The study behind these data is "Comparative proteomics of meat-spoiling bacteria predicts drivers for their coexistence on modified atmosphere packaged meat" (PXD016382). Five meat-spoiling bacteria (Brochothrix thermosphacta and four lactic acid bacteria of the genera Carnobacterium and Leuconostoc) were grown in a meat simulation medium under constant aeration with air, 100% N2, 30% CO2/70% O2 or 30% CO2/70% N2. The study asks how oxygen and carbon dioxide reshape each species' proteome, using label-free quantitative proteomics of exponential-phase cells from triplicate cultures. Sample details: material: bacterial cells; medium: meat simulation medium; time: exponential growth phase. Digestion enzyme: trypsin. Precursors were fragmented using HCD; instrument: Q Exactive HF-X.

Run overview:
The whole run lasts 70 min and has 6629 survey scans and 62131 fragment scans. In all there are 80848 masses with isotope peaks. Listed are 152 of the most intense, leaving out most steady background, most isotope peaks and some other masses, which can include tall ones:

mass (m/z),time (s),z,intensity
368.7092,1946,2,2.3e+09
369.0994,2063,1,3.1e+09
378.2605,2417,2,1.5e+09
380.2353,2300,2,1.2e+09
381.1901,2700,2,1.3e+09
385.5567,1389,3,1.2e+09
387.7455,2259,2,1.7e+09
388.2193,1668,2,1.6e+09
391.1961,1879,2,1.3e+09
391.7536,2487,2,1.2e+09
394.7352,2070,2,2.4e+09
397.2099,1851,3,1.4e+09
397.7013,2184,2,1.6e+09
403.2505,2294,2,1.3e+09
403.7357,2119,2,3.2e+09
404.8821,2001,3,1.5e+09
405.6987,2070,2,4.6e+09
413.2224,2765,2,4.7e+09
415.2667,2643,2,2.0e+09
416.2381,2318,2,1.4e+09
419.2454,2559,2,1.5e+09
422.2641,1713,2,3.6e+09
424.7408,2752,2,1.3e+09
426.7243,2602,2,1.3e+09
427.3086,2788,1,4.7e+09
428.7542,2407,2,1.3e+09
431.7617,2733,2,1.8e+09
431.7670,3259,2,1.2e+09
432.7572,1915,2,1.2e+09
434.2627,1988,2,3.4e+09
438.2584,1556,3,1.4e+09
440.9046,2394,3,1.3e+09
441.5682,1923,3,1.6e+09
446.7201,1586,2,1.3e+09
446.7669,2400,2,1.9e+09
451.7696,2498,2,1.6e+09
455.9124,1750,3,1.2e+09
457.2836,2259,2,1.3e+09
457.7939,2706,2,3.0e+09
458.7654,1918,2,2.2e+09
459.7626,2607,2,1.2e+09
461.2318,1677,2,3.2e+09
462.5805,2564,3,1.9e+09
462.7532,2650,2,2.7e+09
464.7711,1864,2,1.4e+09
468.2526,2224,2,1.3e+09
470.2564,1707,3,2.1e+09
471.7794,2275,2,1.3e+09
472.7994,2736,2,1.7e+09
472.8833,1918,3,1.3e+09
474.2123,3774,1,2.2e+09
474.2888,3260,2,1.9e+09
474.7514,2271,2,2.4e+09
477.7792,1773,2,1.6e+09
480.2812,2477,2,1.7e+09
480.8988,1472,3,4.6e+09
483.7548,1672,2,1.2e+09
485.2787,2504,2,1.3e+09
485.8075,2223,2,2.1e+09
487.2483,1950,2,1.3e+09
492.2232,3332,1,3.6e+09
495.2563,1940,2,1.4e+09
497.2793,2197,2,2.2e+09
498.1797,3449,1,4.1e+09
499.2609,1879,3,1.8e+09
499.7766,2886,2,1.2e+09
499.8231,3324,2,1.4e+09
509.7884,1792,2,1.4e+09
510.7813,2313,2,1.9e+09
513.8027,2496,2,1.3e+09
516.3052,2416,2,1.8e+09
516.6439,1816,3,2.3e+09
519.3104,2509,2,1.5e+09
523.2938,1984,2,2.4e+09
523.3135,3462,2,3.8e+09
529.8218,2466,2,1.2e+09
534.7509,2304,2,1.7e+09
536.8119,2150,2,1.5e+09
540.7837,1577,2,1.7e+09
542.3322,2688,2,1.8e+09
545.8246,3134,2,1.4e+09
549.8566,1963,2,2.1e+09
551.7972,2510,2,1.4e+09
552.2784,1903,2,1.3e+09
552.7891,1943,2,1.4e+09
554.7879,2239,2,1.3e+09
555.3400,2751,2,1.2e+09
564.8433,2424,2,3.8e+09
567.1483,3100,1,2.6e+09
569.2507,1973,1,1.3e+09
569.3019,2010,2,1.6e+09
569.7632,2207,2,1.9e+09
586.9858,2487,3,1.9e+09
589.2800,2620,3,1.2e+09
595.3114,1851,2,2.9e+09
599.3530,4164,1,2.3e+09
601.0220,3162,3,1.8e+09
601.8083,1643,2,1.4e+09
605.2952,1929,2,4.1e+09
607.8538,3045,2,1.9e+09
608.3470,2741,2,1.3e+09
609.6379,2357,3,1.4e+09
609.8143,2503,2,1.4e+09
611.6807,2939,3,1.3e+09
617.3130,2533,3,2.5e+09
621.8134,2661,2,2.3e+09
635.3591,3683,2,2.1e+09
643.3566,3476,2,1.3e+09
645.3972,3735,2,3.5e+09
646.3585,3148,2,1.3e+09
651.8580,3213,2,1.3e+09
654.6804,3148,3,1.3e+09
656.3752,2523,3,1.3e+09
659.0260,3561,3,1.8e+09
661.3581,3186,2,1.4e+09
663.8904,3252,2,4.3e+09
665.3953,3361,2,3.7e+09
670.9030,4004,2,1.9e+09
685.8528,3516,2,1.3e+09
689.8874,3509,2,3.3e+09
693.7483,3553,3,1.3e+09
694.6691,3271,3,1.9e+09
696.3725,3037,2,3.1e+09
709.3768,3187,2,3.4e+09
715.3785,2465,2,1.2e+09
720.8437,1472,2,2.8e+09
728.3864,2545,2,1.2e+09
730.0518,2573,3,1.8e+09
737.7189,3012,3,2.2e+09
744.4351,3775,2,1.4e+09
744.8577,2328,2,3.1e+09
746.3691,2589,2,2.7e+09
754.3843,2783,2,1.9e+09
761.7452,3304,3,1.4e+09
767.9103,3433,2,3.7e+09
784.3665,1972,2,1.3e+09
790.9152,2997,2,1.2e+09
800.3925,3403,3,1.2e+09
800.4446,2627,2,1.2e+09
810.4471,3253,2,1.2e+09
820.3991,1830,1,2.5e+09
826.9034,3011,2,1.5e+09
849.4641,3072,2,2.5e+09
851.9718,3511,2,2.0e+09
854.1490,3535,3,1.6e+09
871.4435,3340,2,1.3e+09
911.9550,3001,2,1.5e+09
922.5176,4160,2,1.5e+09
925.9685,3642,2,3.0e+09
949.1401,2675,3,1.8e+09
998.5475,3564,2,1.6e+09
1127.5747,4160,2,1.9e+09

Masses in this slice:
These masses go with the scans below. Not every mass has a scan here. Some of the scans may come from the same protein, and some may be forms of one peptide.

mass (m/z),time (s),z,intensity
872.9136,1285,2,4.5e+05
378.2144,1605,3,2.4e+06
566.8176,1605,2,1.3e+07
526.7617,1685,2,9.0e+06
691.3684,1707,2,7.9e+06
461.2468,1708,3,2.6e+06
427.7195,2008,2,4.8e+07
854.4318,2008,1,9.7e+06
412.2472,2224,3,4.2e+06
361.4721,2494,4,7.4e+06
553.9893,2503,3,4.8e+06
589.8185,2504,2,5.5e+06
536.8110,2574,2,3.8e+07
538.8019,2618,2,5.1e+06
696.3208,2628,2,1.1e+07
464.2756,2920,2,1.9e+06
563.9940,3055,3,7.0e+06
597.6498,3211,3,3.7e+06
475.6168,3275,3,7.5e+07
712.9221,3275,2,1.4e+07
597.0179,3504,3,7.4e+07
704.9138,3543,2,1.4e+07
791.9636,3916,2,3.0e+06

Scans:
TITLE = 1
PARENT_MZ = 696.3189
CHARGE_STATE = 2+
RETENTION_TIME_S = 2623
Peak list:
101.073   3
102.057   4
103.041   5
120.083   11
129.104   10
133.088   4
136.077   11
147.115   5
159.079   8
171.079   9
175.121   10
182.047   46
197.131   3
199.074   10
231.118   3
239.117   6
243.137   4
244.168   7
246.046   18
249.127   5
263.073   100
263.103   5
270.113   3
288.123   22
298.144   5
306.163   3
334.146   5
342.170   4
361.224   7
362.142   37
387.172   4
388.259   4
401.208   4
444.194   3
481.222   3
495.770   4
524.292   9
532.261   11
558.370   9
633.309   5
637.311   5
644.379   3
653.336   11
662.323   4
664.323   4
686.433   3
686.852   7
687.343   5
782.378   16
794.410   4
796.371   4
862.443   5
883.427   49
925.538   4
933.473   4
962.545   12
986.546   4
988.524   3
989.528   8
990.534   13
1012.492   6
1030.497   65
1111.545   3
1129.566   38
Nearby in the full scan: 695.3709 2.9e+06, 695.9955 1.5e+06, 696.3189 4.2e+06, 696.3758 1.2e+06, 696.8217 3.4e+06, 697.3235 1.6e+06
Interpreted peaks: y1 = 175.12, y3 = 361.22, y4 = 524.29, y5 = 653.34, y6 = 782.38, y7 = 883.43, y8 = 1030.50, y9 = 1129.57, b2 = 263.07, b3 = 362.14, y8-H2O = 1012.49, b2-CH4SO = 199.07, b3-CH4SO = 298.14, a3 = 334.15, p-CH4SO++ = 664.32, int. FT-H2O = 231.12, int. FT = 249.13, immonium E = 102.06, immonium F = 120.08, immonium Y = 136.08
Leading candidate: DM[Oxidation]VFTEEYSVR [very strong, 99%]
Protein: Oleate hydratase (RAK27_11635, A0AAW9K542)

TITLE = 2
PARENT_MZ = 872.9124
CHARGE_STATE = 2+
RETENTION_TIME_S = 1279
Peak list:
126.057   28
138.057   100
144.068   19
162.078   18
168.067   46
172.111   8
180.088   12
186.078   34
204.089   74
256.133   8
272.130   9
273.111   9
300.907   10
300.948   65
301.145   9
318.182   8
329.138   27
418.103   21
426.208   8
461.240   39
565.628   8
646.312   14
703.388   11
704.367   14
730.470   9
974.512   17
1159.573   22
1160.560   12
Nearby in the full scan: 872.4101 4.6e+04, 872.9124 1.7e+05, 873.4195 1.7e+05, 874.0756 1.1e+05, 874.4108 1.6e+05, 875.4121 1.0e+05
Interpreted peaks: none made
Leading candidate: unassigned

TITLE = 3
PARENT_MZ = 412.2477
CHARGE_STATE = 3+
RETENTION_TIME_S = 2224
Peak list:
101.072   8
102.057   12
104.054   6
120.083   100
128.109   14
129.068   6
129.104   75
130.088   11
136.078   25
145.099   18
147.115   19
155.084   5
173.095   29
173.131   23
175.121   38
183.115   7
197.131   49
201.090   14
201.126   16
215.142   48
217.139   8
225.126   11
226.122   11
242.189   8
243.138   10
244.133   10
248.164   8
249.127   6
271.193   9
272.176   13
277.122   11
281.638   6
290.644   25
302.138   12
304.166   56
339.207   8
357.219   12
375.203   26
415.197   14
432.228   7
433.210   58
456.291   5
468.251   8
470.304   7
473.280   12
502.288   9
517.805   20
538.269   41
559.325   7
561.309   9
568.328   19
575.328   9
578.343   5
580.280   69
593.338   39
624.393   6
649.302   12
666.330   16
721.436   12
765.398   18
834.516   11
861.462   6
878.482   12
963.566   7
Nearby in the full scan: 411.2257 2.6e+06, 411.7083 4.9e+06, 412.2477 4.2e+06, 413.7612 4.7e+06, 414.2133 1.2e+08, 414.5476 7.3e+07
Interpreted peaks: y1 = 147.12, y2 = 248.16, y5 = 593.34, y6 = 721.44, y7 = 834.52, y8 = 963.57, y9++ = 517.81, y10++ = 568.33, b2 = 201.13, y1-H2O = 129.10, y1-NH3 = 130.09, y5-H2O = 575.33, y8-H2O++ = 473.28, y10-H2O++ = 559.33, b2-H2O = 183.12, a2 = 173.13, int. TAE = 302.14, immonium E = 102.06, immonium F = 120.08
Leading candidate: VTAELKPTFTK [strong, 90%]
Protein: Amidohydrolase family protein (RAK27_17035, A0AAW9K3I4)
Apparently also in the isolation window: LDKLVQYAER (3+, m/z 412.24): y1 = 175.12, y2 = 304.17, b3 = 357.22, y3 = 375.20, b4 = 470.30, y4 = 538.27, y5 = 666.33, y6 = 765.40, y7 = 878.48

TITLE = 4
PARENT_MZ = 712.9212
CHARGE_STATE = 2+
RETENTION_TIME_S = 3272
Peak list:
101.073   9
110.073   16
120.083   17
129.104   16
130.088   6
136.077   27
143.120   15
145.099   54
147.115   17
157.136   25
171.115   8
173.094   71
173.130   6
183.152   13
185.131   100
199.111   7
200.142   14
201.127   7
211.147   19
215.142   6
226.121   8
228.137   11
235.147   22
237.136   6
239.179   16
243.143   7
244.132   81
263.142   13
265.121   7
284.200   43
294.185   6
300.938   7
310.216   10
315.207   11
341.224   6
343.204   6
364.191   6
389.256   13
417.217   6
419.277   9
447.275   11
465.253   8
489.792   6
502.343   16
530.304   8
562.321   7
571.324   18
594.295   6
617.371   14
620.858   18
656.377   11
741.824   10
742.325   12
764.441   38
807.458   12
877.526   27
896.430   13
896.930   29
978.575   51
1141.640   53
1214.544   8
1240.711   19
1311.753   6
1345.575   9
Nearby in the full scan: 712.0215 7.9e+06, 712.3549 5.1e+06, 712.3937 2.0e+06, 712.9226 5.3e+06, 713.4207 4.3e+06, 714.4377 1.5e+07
Interpreted peaks: y1 = 147.12, y3 = 389.26, y4 = 502.34, y5 = 617.37, y6 = 764.44, y7 = 877.53, y8 = 978.58, y8++ = 489.79, y9 = 1141.64, y9++ = 571.32, y10 = 1240.71, y10++ = 620.86, y11 = 1311.75, y11++ = 656.38, b2 = 185.13, b3 = 284.20, y1-H2O = 129.10, y1-NH3 = 130.09, y9-H2O++ = 562.32, b5-H2O = 530.30, a2 = 157.14, int. AV-CO = 143.12, int. AV = 171.12, int. IN-CO = 200.14, int. TL = 215.14, int. IN = 228.14, int. VY-CO = 235.15, int. VY = 263.14, int. YT = 265.12, int. VYT = 364.19, immonium F = 120.08, immonium Y = 136.08
Leading candidate: IAVYTLFDINKK [very strong, 99%]
Protein: Oleate hydratase (RAK27_11635, A0AAW9K542)

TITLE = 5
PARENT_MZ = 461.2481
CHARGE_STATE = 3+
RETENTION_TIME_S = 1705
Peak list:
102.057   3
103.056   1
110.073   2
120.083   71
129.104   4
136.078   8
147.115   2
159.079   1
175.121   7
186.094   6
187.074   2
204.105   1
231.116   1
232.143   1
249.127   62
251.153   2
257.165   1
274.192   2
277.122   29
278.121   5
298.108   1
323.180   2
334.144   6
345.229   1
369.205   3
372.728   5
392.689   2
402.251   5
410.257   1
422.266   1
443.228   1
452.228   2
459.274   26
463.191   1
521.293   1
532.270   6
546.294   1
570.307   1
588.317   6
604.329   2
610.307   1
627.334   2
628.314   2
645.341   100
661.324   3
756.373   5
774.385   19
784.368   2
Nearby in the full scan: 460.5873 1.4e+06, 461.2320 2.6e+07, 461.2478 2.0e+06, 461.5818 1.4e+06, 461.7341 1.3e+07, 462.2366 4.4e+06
Interpreted peaks: y1 = 147.12, y5 = 546.29, y6 = 661.32, b2 = 251.15, b5 = 521.29, y1-H2O = 129.10, b6-H2O = 604.33, immonium E = 102.06, immonium H = 110.07
Leading candidate: HIAAQTVDGVNEK [strong, 90%]
Protein: MDR family MFS transporter (RAK27_15305, A0AAW9K8A8)
Apparently also in the isolation window: FEGEGGAVR (2+, m/z 461.23): y1 = 175.12, y2 = 274.19, b2 = 277.12, b3 = 334.14, y3 = 345.23, y4 = 402.25, y5 = 459.27, b4 = 463.19, y6 = 588.32, y7 = 645.34, y8 = 774.39

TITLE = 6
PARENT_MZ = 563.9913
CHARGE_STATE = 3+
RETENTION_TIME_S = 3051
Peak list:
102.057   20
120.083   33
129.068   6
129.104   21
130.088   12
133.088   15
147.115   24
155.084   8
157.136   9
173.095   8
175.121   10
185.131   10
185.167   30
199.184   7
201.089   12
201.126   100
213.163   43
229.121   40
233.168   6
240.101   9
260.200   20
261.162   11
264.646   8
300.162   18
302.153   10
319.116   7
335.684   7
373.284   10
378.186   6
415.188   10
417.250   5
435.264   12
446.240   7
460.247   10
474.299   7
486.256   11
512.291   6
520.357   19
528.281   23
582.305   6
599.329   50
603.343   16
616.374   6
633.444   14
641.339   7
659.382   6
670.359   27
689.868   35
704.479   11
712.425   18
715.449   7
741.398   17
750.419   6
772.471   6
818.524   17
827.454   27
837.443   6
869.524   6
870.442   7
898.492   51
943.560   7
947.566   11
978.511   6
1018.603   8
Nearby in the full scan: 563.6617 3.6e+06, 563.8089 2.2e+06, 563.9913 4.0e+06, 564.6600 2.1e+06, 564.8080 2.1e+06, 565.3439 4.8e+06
Interpreted peaks: y1 = 147.12, y4 = 512.29, y8 = 978.51, y11++ = 641.34, y12++ = 689.87, y12+++ = 460.25, b2 = 213.16, y1-H2O = 129.10, y1-NH3 = 130.09, a2 = 185.17, int. PGF = 302.15, immonium E = 102.06, immonium F = 120.08
Leading candidate: VLVPGFVESHIHLDK [strong, 90%]
Protein: Amidohydrolase family protein (RAK27_17035, A0AAW9K3I4)

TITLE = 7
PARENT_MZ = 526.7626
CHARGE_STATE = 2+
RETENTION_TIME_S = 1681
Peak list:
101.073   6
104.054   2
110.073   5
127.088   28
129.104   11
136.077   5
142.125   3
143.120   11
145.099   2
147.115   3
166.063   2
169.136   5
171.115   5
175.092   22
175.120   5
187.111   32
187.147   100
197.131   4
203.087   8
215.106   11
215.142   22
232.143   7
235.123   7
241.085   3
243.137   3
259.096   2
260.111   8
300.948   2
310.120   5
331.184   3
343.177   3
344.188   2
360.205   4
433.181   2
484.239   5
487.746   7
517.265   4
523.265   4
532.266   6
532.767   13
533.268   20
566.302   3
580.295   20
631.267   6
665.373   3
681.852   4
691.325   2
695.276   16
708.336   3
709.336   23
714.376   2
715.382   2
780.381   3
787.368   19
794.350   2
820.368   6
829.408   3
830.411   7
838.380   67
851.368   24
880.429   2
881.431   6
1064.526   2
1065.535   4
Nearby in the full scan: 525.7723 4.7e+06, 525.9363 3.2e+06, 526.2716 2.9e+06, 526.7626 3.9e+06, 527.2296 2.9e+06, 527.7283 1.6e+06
Interpreted peaks: y1 = 175.12, y2 = 232.14, y3 = 360.21, y4 = 523.27, y5 = 580.30, y6 = 709.34, y7 = 838.38, b2 = 215.14, b3 = 344.19, y3-NH3 = 343.18, y6-H2O = 691.33, y7-H2O = 820.37, b2-H2O = 197.13, a2 = 187.15, int. EE-H2O = 241.09, int. IE = 243.14, int. EE = 259.10, immonium Q = 101.07, immonium Y = 136.08
Leading candidate: TIEEGYQGR [very strong, 99%]
Protein: Amidohydrolase family protein (RAK27_17035, A0AAW9K3I4)

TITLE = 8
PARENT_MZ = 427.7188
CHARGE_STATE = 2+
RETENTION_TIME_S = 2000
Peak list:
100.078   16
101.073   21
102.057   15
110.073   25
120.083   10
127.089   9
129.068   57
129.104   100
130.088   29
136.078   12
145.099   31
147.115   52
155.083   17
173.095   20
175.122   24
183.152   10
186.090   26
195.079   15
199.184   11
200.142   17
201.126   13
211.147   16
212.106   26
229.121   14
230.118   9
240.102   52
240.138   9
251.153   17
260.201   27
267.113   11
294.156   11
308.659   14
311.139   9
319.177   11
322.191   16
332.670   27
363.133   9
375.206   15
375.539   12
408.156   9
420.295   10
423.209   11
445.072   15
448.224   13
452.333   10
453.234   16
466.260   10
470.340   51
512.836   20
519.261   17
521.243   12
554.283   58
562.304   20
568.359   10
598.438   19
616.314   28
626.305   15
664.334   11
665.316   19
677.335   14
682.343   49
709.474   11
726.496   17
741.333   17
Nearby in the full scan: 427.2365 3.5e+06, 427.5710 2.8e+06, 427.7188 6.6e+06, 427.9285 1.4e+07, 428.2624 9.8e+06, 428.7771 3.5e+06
Interpreted peaks: y1 = 175.12, y2 = 322.19, y3 = 453.23, y4 = 554.28, y5 = 682.34, b2 = 173.10, y5-H2O = 664.33, y5-NH3 = 665.32, y5-H2O++ = 332.67, b2-H2O = 155.08, a2 = 145.10, immonium Q = 101.07, immonium F = 120.08
Leading candidate: ATQTMFR [very strong, 99%]
Protein: Oleate hydratase (RAK27_11635, A0AAW9K542)

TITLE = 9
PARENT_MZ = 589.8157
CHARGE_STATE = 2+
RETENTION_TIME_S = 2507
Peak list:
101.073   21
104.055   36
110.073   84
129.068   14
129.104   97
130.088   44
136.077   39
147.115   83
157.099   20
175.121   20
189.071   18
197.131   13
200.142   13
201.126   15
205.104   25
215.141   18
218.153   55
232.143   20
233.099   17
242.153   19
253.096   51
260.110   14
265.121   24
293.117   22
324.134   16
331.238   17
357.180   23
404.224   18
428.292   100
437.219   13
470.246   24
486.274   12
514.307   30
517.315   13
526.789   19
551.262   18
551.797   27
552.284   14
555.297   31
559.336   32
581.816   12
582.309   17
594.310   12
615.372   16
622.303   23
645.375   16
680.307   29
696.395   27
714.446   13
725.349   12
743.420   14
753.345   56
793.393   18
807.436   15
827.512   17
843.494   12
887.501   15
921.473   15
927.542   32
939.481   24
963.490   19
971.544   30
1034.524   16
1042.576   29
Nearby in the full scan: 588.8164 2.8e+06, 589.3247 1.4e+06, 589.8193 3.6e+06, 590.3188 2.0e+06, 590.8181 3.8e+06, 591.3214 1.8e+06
Interpreted peaks: y1 = 175.12, y4 = 514.31, b2 = 253.10, b3 = 324.13, b4 = 437.22, immonium H = 110.07
Leading candidate: HDAIIDIPER [moderate, 65%]; or something unlisted [very weak, 35%]
Protein: Amidohydrolase family protein (RAK27_17035, A0AAW9K3I4), if the peptide is right

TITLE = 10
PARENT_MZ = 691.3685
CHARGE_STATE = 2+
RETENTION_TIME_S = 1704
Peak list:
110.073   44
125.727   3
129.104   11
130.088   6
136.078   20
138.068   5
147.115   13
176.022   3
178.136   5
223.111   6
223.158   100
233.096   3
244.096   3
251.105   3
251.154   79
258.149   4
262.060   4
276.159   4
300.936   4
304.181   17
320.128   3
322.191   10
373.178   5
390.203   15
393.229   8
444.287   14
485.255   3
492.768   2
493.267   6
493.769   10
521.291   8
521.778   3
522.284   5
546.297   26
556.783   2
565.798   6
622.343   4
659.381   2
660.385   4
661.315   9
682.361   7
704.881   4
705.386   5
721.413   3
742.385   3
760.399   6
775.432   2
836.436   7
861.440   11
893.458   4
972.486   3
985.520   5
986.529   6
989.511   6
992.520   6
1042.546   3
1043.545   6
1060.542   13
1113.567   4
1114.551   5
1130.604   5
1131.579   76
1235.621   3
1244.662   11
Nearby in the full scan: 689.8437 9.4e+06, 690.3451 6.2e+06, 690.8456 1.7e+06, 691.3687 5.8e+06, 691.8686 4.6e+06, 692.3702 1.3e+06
Same neutral mass as scan 5, in a different charge state and at about the same time. The peaks in common include scan 5's b2, b5, y1 and y5.
Interpreted peaks: y1 = 147.12, y2 = 276.16, y3 = 390.20, y5 = 546.30, y7 = 760.40, y8 = 861.44, y9 = 989.51, y10 = 1060.54, y11 = 1131.58, y12 = 1244.66, b2 = 251.15, b3 = 322.19, b4 = 393.23, b5 = 521.29, b6 = 622.34, b7 = 721.41, b8 = 836.44, b9 = 893.46, b10 = 992.52, b12 = 1235.62, y1-H2O = 129.10, y1-NH3 = 130.09, y2-H2O = 258.15, y3-NH3 = 373.18, y7-H2O = 742.39, y11-H2O = 1113.57, y11-NH3 = 1114.55, b3-H2O = 304.18, a2 = 223.16, p-H2O++ = 682.36, int. NE = 244.10, immonium H = 110.07
Leading candidate: HIAAQTVDGVNEK [very strong, 99%]
Protein: MDR family MFS transporter (RAK27_15305, A0AAW9K8A8)

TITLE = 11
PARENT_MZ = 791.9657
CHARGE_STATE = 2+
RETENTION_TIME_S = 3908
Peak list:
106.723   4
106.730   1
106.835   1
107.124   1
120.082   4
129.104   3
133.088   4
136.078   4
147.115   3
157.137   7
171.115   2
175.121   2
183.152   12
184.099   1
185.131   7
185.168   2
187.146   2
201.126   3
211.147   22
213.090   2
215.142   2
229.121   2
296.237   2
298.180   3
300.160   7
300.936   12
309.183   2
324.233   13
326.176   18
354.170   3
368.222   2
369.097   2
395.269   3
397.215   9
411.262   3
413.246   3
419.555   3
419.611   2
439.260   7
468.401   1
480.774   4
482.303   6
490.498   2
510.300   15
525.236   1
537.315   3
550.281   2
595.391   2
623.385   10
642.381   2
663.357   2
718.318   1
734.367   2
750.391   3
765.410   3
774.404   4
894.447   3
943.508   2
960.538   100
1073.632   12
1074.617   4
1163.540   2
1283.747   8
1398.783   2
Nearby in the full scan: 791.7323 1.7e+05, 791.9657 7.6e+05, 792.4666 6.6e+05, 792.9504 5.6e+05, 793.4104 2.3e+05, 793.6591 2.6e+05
Interpreted peaks: y1 = 175.12, y4 = 550.28, y5 = 663.36, y6 = 750.39, y8 = 960.54, y8++ = 480.77, y9 = 1073.63, y9++ = 537.32, y11 = 1283.75, y11++ = 642.38, y12 = 1398.78, b2 = 185.13, b3 = 300.16, b4 = 397.22, b5 = 510.30, b6 = 623.39, y8-NH3 = 943.51, a2 = 157.14, a5 = 482.30, a6 = 595.39, int. PI-CO = 183.15, int. LS = 201.13, int. PI = 211.15, int. DP = 213.09, int. ID = 229.12, int. PLS = 298.18, int. PII = 324.23, int. IDP = 326.18, int. IPLS = 411.26, int. IDPI = 439.26, immonium F = 120.08
Leading candidate: AIDPIIPLSLFNNR [very strong, 99%]
Protein: MDR family MFS transporter (RAK27_15305, A0AAW9K8A8)

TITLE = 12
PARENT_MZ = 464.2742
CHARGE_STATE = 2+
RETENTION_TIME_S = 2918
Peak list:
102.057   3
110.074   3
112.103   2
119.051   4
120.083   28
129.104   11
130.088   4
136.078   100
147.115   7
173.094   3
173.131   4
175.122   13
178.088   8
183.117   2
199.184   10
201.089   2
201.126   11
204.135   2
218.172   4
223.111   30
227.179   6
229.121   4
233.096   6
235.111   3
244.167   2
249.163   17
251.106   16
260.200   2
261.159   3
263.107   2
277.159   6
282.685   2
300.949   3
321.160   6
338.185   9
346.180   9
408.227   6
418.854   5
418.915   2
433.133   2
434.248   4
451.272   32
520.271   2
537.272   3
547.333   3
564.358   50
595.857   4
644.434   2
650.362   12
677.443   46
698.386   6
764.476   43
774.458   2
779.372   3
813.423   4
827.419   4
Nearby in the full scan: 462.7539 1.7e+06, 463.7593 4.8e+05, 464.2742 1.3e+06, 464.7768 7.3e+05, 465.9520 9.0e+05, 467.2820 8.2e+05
Interpreted peaks: y1 = 175.12, y2 = 338.19, y3 = 451.27, y4 = 564.36, y4++ = 282.69, y5 = 677.44, y6 = 764.48, b2 = 251.11, y2-NH3 = 321.16, y3-NH3 = 434.25, y4-NH3 = 547.33, b2-H2O = 233.10, b3-H2O = 346.18, a2 = 223.11, int. SL-CO = 173.13, int. SL-H2O = 183.12, int. LI-CO = 199.18, int. SL = 201.13, int. LI = 227.18, int. LY-CO = 249.16, int. LY = 277.16, immonium Y = 136.08
Leading candidate: YSLILYR [very strong, 99%]
Protein: RepB protein (CKN69_13220, A0A7Z8CWC4)

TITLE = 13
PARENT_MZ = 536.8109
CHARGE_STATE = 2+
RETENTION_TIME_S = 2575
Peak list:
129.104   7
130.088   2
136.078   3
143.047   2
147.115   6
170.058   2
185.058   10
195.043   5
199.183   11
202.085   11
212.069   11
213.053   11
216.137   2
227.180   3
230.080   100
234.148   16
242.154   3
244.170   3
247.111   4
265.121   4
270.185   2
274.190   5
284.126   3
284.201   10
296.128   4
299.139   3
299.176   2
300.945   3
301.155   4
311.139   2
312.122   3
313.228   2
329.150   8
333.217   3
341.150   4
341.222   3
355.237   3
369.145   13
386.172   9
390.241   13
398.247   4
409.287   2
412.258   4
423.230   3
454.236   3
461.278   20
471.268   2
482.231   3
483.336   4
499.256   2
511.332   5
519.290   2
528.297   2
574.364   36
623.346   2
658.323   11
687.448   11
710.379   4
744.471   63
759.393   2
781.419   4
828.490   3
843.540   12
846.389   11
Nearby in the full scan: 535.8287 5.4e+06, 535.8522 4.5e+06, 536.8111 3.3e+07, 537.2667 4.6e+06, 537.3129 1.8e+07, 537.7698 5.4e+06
Interpreted peaks: y1 = 147.12, y2 = 234.15, y3 = 333.22, y4 = 390.24, y5 = 461.28, y6 = 574.36, y7 = 687.45, y8 = 744.47, y9 = 843.54, b2 = 230.08, b3 = 329.15, b4 = 386.17, b5 = 499.26, y1-H2O = 129.10, y1-NH3 = 130.09, y2-H2O = 216.14, b2-H2O = 212.07, b2-NH3 = 213.05, b3-H2O = 311.14, b3-NH3 = 312.12, b4-NH3 = 369.15, b5-NH3 = 482.23, a2 = 202.09, a3 = 301.16, p-NH3++ = 528.30, int. II-CO = 199.18, int. II = 227.18, int. IAG = 242.15, int. VGI = 270.19, int. GII = 284.20, int. IAGV = 341.22, int. GIIA = 355.24
Leading candidate: DNVGIIAGVSK [very strong, 99%]
Protein: UPF0237 protein RAK27_07595 (RAK27_07595, A0AAW9JPZ4)
Apparently also in the isolation window: EYASSIFEK (2+, m/z 537.27): y3 = 423.23, y5 = 623.35, y6 = 710.38, y7 = 781.42

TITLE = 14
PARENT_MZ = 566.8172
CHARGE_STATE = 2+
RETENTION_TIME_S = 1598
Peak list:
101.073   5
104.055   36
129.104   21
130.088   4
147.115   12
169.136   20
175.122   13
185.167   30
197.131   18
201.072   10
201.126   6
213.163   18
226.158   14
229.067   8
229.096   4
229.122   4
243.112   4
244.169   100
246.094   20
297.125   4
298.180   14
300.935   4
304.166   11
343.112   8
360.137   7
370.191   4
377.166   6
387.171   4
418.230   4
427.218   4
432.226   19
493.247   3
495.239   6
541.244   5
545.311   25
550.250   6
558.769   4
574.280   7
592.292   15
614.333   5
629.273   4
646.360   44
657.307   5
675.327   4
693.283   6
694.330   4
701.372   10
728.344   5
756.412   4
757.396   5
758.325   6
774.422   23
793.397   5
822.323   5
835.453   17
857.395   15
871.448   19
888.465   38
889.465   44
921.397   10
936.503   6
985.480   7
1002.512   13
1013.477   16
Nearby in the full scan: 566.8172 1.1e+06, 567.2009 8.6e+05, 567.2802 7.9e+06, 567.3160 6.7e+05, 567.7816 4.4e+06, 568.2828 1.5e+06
Interpreted peaks: y1 = 147.12, y2 = 244.17, y7 = 835.45, y7++ = 418.23, y8 = 936.50, b2 = 197.13, b3 = 298.18, b8 = 889.47, y1-H2O = 129.10, y1-NH3 = 130.09, y2-H2O = 226.16, b8-H2O = 871.45, a2 = 169.14, int. HNKD = 495.24, int. PHNKD = 592.29
Leading candidate: PVTPHNKDPK [very strong, 98%]
Protein: Oleate hydratase (RAK27_11635, A0AAW9K542)

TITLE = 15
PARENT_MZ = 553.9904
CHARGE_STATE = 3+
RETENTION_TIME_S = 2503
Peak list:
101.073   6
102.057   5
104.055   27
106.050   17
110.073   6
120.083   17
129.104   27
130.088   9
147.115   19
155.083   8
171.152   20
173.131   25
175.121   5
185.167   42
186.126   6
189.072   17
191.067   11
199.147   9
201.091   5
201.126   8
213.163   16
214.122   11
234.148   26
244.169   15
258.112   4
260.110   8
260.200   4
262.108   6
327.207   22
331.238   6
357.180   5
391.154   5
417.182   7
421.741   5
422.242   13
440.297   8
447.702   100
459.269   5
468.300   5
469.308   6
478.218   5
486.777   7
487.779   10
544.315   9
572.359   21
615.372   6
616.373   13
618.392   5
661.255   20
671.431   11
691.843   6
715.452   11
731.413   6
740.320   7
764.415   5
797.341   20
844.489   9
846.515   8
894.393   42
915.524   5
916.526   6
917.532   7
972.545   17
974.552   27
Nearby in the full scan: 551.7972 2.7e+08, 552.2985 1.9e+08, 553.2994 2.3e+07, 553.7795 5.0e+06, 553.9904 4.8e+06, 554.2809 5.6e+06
Interpreted peaks: y1 = 175.12, y5 = 572.36, y6 = 671.43, y14++ = 731.41, b2 = 199.15, b8 = 764.42, a2 = 171.15, immonium Q = 101.07, immonium H = 110.07
Leading candidate: VVVTHGNGPQVGNILR [strong, 90%]
Protein: Carbamate kinase (arcC, A0AAW9K080)

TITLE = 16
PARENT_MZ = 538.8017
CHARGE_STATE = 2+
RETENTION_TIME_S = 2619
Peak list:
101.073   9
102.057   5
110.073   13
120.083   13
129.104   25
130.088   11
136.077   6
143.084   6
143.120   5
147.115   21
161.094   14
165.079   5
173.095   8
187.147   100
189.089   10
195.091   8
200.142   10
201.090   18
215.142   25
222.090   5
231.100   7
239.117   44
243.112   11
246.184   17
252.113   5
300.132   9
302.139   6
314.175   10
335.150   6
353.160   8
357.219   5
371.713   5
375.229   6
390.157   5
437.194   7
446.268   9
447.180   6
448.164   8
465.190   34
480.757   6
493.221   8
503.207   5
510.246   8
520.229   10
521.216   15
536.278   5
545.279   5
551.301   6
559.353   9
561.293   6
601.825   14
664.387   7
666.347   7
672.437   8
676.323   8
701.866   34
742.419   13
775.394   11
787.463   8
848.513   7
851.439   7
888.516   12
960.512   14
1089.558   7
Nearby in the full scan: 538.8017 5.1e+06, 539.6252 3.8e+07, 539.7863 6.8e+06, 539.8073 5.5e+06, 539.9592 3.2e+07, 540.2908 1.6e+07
Interpreted peaks: y1 = 147.12, y2 = 246.18, y3 = 375.23, y4 = 446.27, y5 = 559.35, y6 = 672.44, y7 = 787.46, y8 = 888.52, b2 = 189.09, y1-H2O = 129.10, y1-NH3 = 130.09, y3-H2O = 357.22, a2 = 161.09, immonium E = 102.06
Leading candidate: TSTDLIAEVK [very strong, 99%]
Protein: Carbamate kinase (arcC, A0AAW9K080)

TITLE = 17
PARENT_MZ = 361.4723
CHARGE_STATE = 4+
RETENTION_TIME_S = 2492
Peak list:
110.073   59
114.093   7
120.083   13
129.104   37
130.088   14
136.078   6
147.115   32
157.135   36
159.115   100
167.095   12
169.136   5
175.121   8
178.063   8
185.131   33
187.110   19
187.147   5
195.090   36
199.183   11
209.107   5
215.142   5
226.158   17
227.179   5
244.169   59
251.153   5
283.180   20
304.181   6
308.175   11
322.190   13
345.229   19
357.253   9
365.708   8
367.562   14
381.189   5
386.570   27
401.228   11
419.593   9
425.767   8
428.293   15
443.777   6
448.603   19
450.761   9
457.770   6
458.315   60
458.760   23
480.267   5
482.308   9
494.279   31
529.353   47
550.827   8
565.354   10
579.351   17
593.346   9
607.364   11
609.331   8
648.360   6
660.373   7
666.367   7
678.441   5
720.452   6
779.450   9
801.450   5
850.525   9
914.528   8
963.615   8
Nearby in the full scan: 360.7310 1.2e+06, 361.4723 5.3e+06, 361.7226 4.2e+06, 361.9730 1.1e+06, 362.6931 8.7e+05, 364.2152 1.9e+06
Interpreted peaks: y1 = 147.12, y2 = 244.17, y3 = 357.25, y4 = 428.29, y5 = 565.35, y5++ = 283.18, y6 = 678.44, y8 = 850.53, y8++ = 425.77, y9 = 963.62, y9++ = 482.31, y10+++ = 367.56, y11++ = 579.35, y11+++ = 386.57, y12+++ = 419.59, y13+++ = 448.60, b2 = 187.11, b5 = 480.27, b6 = 593.35, y1-H2O = 129.10, y1-NH3 = 130.09, y2-H2O = 226.16, a2 = 159.12, int. AL-CO = 157.14, int. GH-CO = 167.10, int. AL = 185.13, int. LT-CO = 187.15, int. GH = 195.09, int. HA = 209.11, int. LT = 215.14, int. HL = 251.15, int. GHL = 308.18, int. ALH = 322.19, immonium H = 110.07
Leading candidate: VSVGHLTALHALPK [very strong, 99%]
Protein: Amidohydrolase family protein (RAK27_17035, A0AAW9K3I4)

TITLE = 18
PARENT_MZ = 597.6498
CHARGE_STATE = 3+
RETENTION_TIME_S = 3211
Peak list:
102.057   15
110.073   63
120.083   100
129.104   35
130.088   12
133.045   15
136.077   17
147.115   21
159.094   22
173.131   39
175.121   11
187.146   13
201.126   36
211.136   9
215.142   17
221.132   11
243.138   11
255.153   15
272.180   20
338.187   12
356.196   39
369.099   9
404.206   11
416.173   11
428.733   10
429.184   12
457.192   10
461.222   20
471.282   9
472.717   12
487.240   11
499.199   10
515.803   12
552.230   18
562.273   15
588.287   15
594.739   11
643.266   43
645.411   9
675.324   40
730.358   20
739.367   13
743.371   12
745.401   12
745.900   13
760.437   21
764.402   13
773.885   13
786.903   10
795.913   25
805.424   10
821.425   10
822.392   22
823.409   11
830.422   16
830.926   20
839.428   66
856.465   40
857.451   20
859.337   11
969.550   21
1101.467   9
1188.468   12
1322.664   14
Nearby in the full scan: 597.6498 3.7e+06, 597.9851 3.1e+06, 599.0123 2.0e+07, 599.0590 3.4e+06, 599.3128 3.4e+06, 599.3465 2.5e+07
Interpreted peaks: y3 = 356.20, y4 = 487.24, y5 = 588.29, y6 = 675.32, y7 = 822.39, y12++ = 739.37, y13++ = 795.91, y14++ = 839.43, b2 = 201.13, b7 = 856.47, b7++ = 428.73, b8 = 969.55, b13++ = 786.90, b14++ = 830.42, y3-H2O = 338.19, y12-H2O++ = 730.36, b14-H2O++ = 821.43, a2 = 173.13, int. EL-CO = 215.14, int. EL = 243.14, int. STMH = 457.19, immonium E = 102.06, immonium H = 110.07, immonium F = 120.08, b14++ M+1 = 830.93
Leading candidate: ISIQREELFSTMHSL [very strong, 99%]
Protein: UPF0237 protein RAK27_07595 (RAK27_07595, A0AAW9JPZ4)

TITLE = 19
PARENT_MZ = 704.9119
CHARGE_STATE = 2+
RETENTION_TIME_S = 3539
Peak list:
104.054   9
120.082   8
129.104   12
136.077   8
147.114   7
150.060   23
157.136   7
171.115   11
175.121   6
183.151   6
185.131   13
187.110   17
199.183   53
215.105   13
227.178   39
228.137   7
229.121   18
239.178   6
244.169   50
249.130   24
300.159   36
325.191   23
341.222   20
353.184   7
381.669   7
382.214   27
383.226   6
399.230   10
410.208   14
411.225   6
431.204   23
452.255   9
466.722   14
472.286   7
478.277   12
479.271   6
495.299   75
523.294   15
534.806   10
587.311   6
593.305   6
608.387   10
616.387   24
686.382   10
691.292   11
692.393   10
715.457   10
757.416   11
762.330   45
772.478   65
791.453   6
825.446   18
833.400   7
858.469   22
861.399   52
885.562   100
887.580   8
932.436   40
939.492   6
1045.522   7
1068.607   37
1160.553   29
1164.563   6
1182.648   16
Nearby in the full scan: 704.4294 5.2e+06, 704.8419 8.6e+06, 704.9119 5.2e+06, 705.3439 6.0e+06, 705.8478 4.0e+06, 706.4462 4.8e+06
Interpreted peaks: y1 = 147.11, y2 = 244.17, y4 = 472.29, y5 = 587.31, y6 = 686.38, y7 = 757.42, y8 = 858.47, y10 = 1068.61, y10++ = 534.81, y11 = 1182.65, b2 = 227.18, b3 = 341.22, y1-H2O = 129.10, a2 = 199.18, int. INP = 325.19, int. AVDL = 399.23
Leading candidate: LINPLTAVDLDPK [strong, 90%]
Protein: MDR family MFS transporter (RAK27_15305, A0AAW9K8A8)
Apparently also in the isolation window: AHGFDYAVALDVM (2+, m/z 704.84): y1 = 150.06, y2 = 249.13, b6 = 691.29, b7 = 762.33, b8 = 861.40, b9 = 932.44, b10 = 1045.52, b11 = 1160.55

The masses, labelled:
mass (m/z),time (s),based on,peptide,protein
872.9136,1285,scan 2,unknown,-
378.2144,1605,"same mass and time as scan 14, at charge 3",PVTPHNKDPK,Oleate hydratase (A0AAW9K542)
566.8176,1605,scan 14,PVTPHNKDPK,Oleate hydratase (A0AAW9K542)
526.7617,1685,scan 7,TIEEGYQGR,Amidohydrolase family protein (A0AAW9K3I4)
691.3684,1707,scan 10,HIAAQTVDGVNEK,MDR family MFS transporter (A0AAW9K8A8)
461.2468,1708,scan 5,HIAAQTVDGVNEK,MDR family MFS transporter (A0AAW9K8A8)
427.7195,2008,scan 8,ATQTMFR,Oleate hydratase (A0AAW9K542)
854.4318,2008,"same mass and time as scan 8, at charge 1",ATQTMFR,Oleate hydratase (A0AAW9K542)
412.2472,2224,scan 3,VTAELKPTFTK,Amidohydrolase family protein (A0AAW9K3I4)
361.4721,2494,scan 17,VSVGHLTALHALPK,Amidohydrolase family protein (A0AAW9K3I4)
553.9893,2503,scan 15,VVVTHGNGPQVGNILR,arcC
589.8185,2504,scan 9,HDAIIDIPER (uncertain),"Amidohydrolase family protein (A0AAW9K3I4), if the peptide is right"
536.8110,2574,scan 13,DNVGIIAGVSK,UPF0237 protein RAK27_07595 (A0AAW9JPZ4)
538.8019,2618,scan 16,TSTDLIAEVK,arcC
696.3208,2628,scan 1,DM[Oxidation]VFTEEYSVR,Oleate hydratase (A0AAW9K542)
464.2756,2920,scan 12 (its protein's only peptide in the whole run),YSLILYR,RepB protein (A0A7Z8CWC4) (rests on one peptide)
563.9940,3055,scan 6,VLVPGFVESHIHLDK,Amidohydrolase family protein (A0AAW9K3I4)
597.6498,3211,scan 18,ISIQREELFSTMHSL,UPF0237 protein RAK27_07595 (A0AAW9JPZ4)
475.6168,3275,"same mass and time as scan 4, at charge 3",IAVYTLFDINKK,Oleate hydratase (A0AAW9K542)
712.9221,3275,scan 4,IAVYTLFDINKK,Oleate hydratase (A0AAW9K542)
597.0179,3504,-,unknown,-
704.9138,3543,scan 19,LINPLTAVDLDPK,MDR family MFS transporter (A0AAW9K8A8)
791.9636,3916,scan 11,AIDPIIPLSLFNNR,MDR family MFS transporter (A0AAW9K8A8)

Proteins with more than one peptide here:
- Scans 1, 4, 8 and 14: 4 peptides of Oleate hydratase (RAK27_11635, A0AAW9K542). These scans cover residues 518-528, 532-543, 546-555 and 560-566 of its 566 residues.
- Scans 3, 6, 7 and 17: 4 peptides of Amidohydrolase family protein (RAK27_17035, A0AAW9K3I4). These scans cover residues 47-61, 81-91 and 225-247 of its 407 residues. Scan 9 may belong here too.
- Scans 5, 10, 11 and 19: 3 peptides of MDR family MFS transporter (RAK27_15305, A0AAW9K8A8). These scans cover residues 250-263, 422-434 and 439-451 of its 494 residues.
- Scans 13 and 18: 2 peptides of UPF0237 protein RAK27_07595 (RAK27_07595, A0AAW9JPZ4). These scans cover residues 11-21 and 75-89 of its 89 residues.
- Scans 15 and 16: 2 peptides of Carbamate kinase (arcC, A0AAW9K080). These scans cover residues 32-41 and 47-62 of its 313 residues.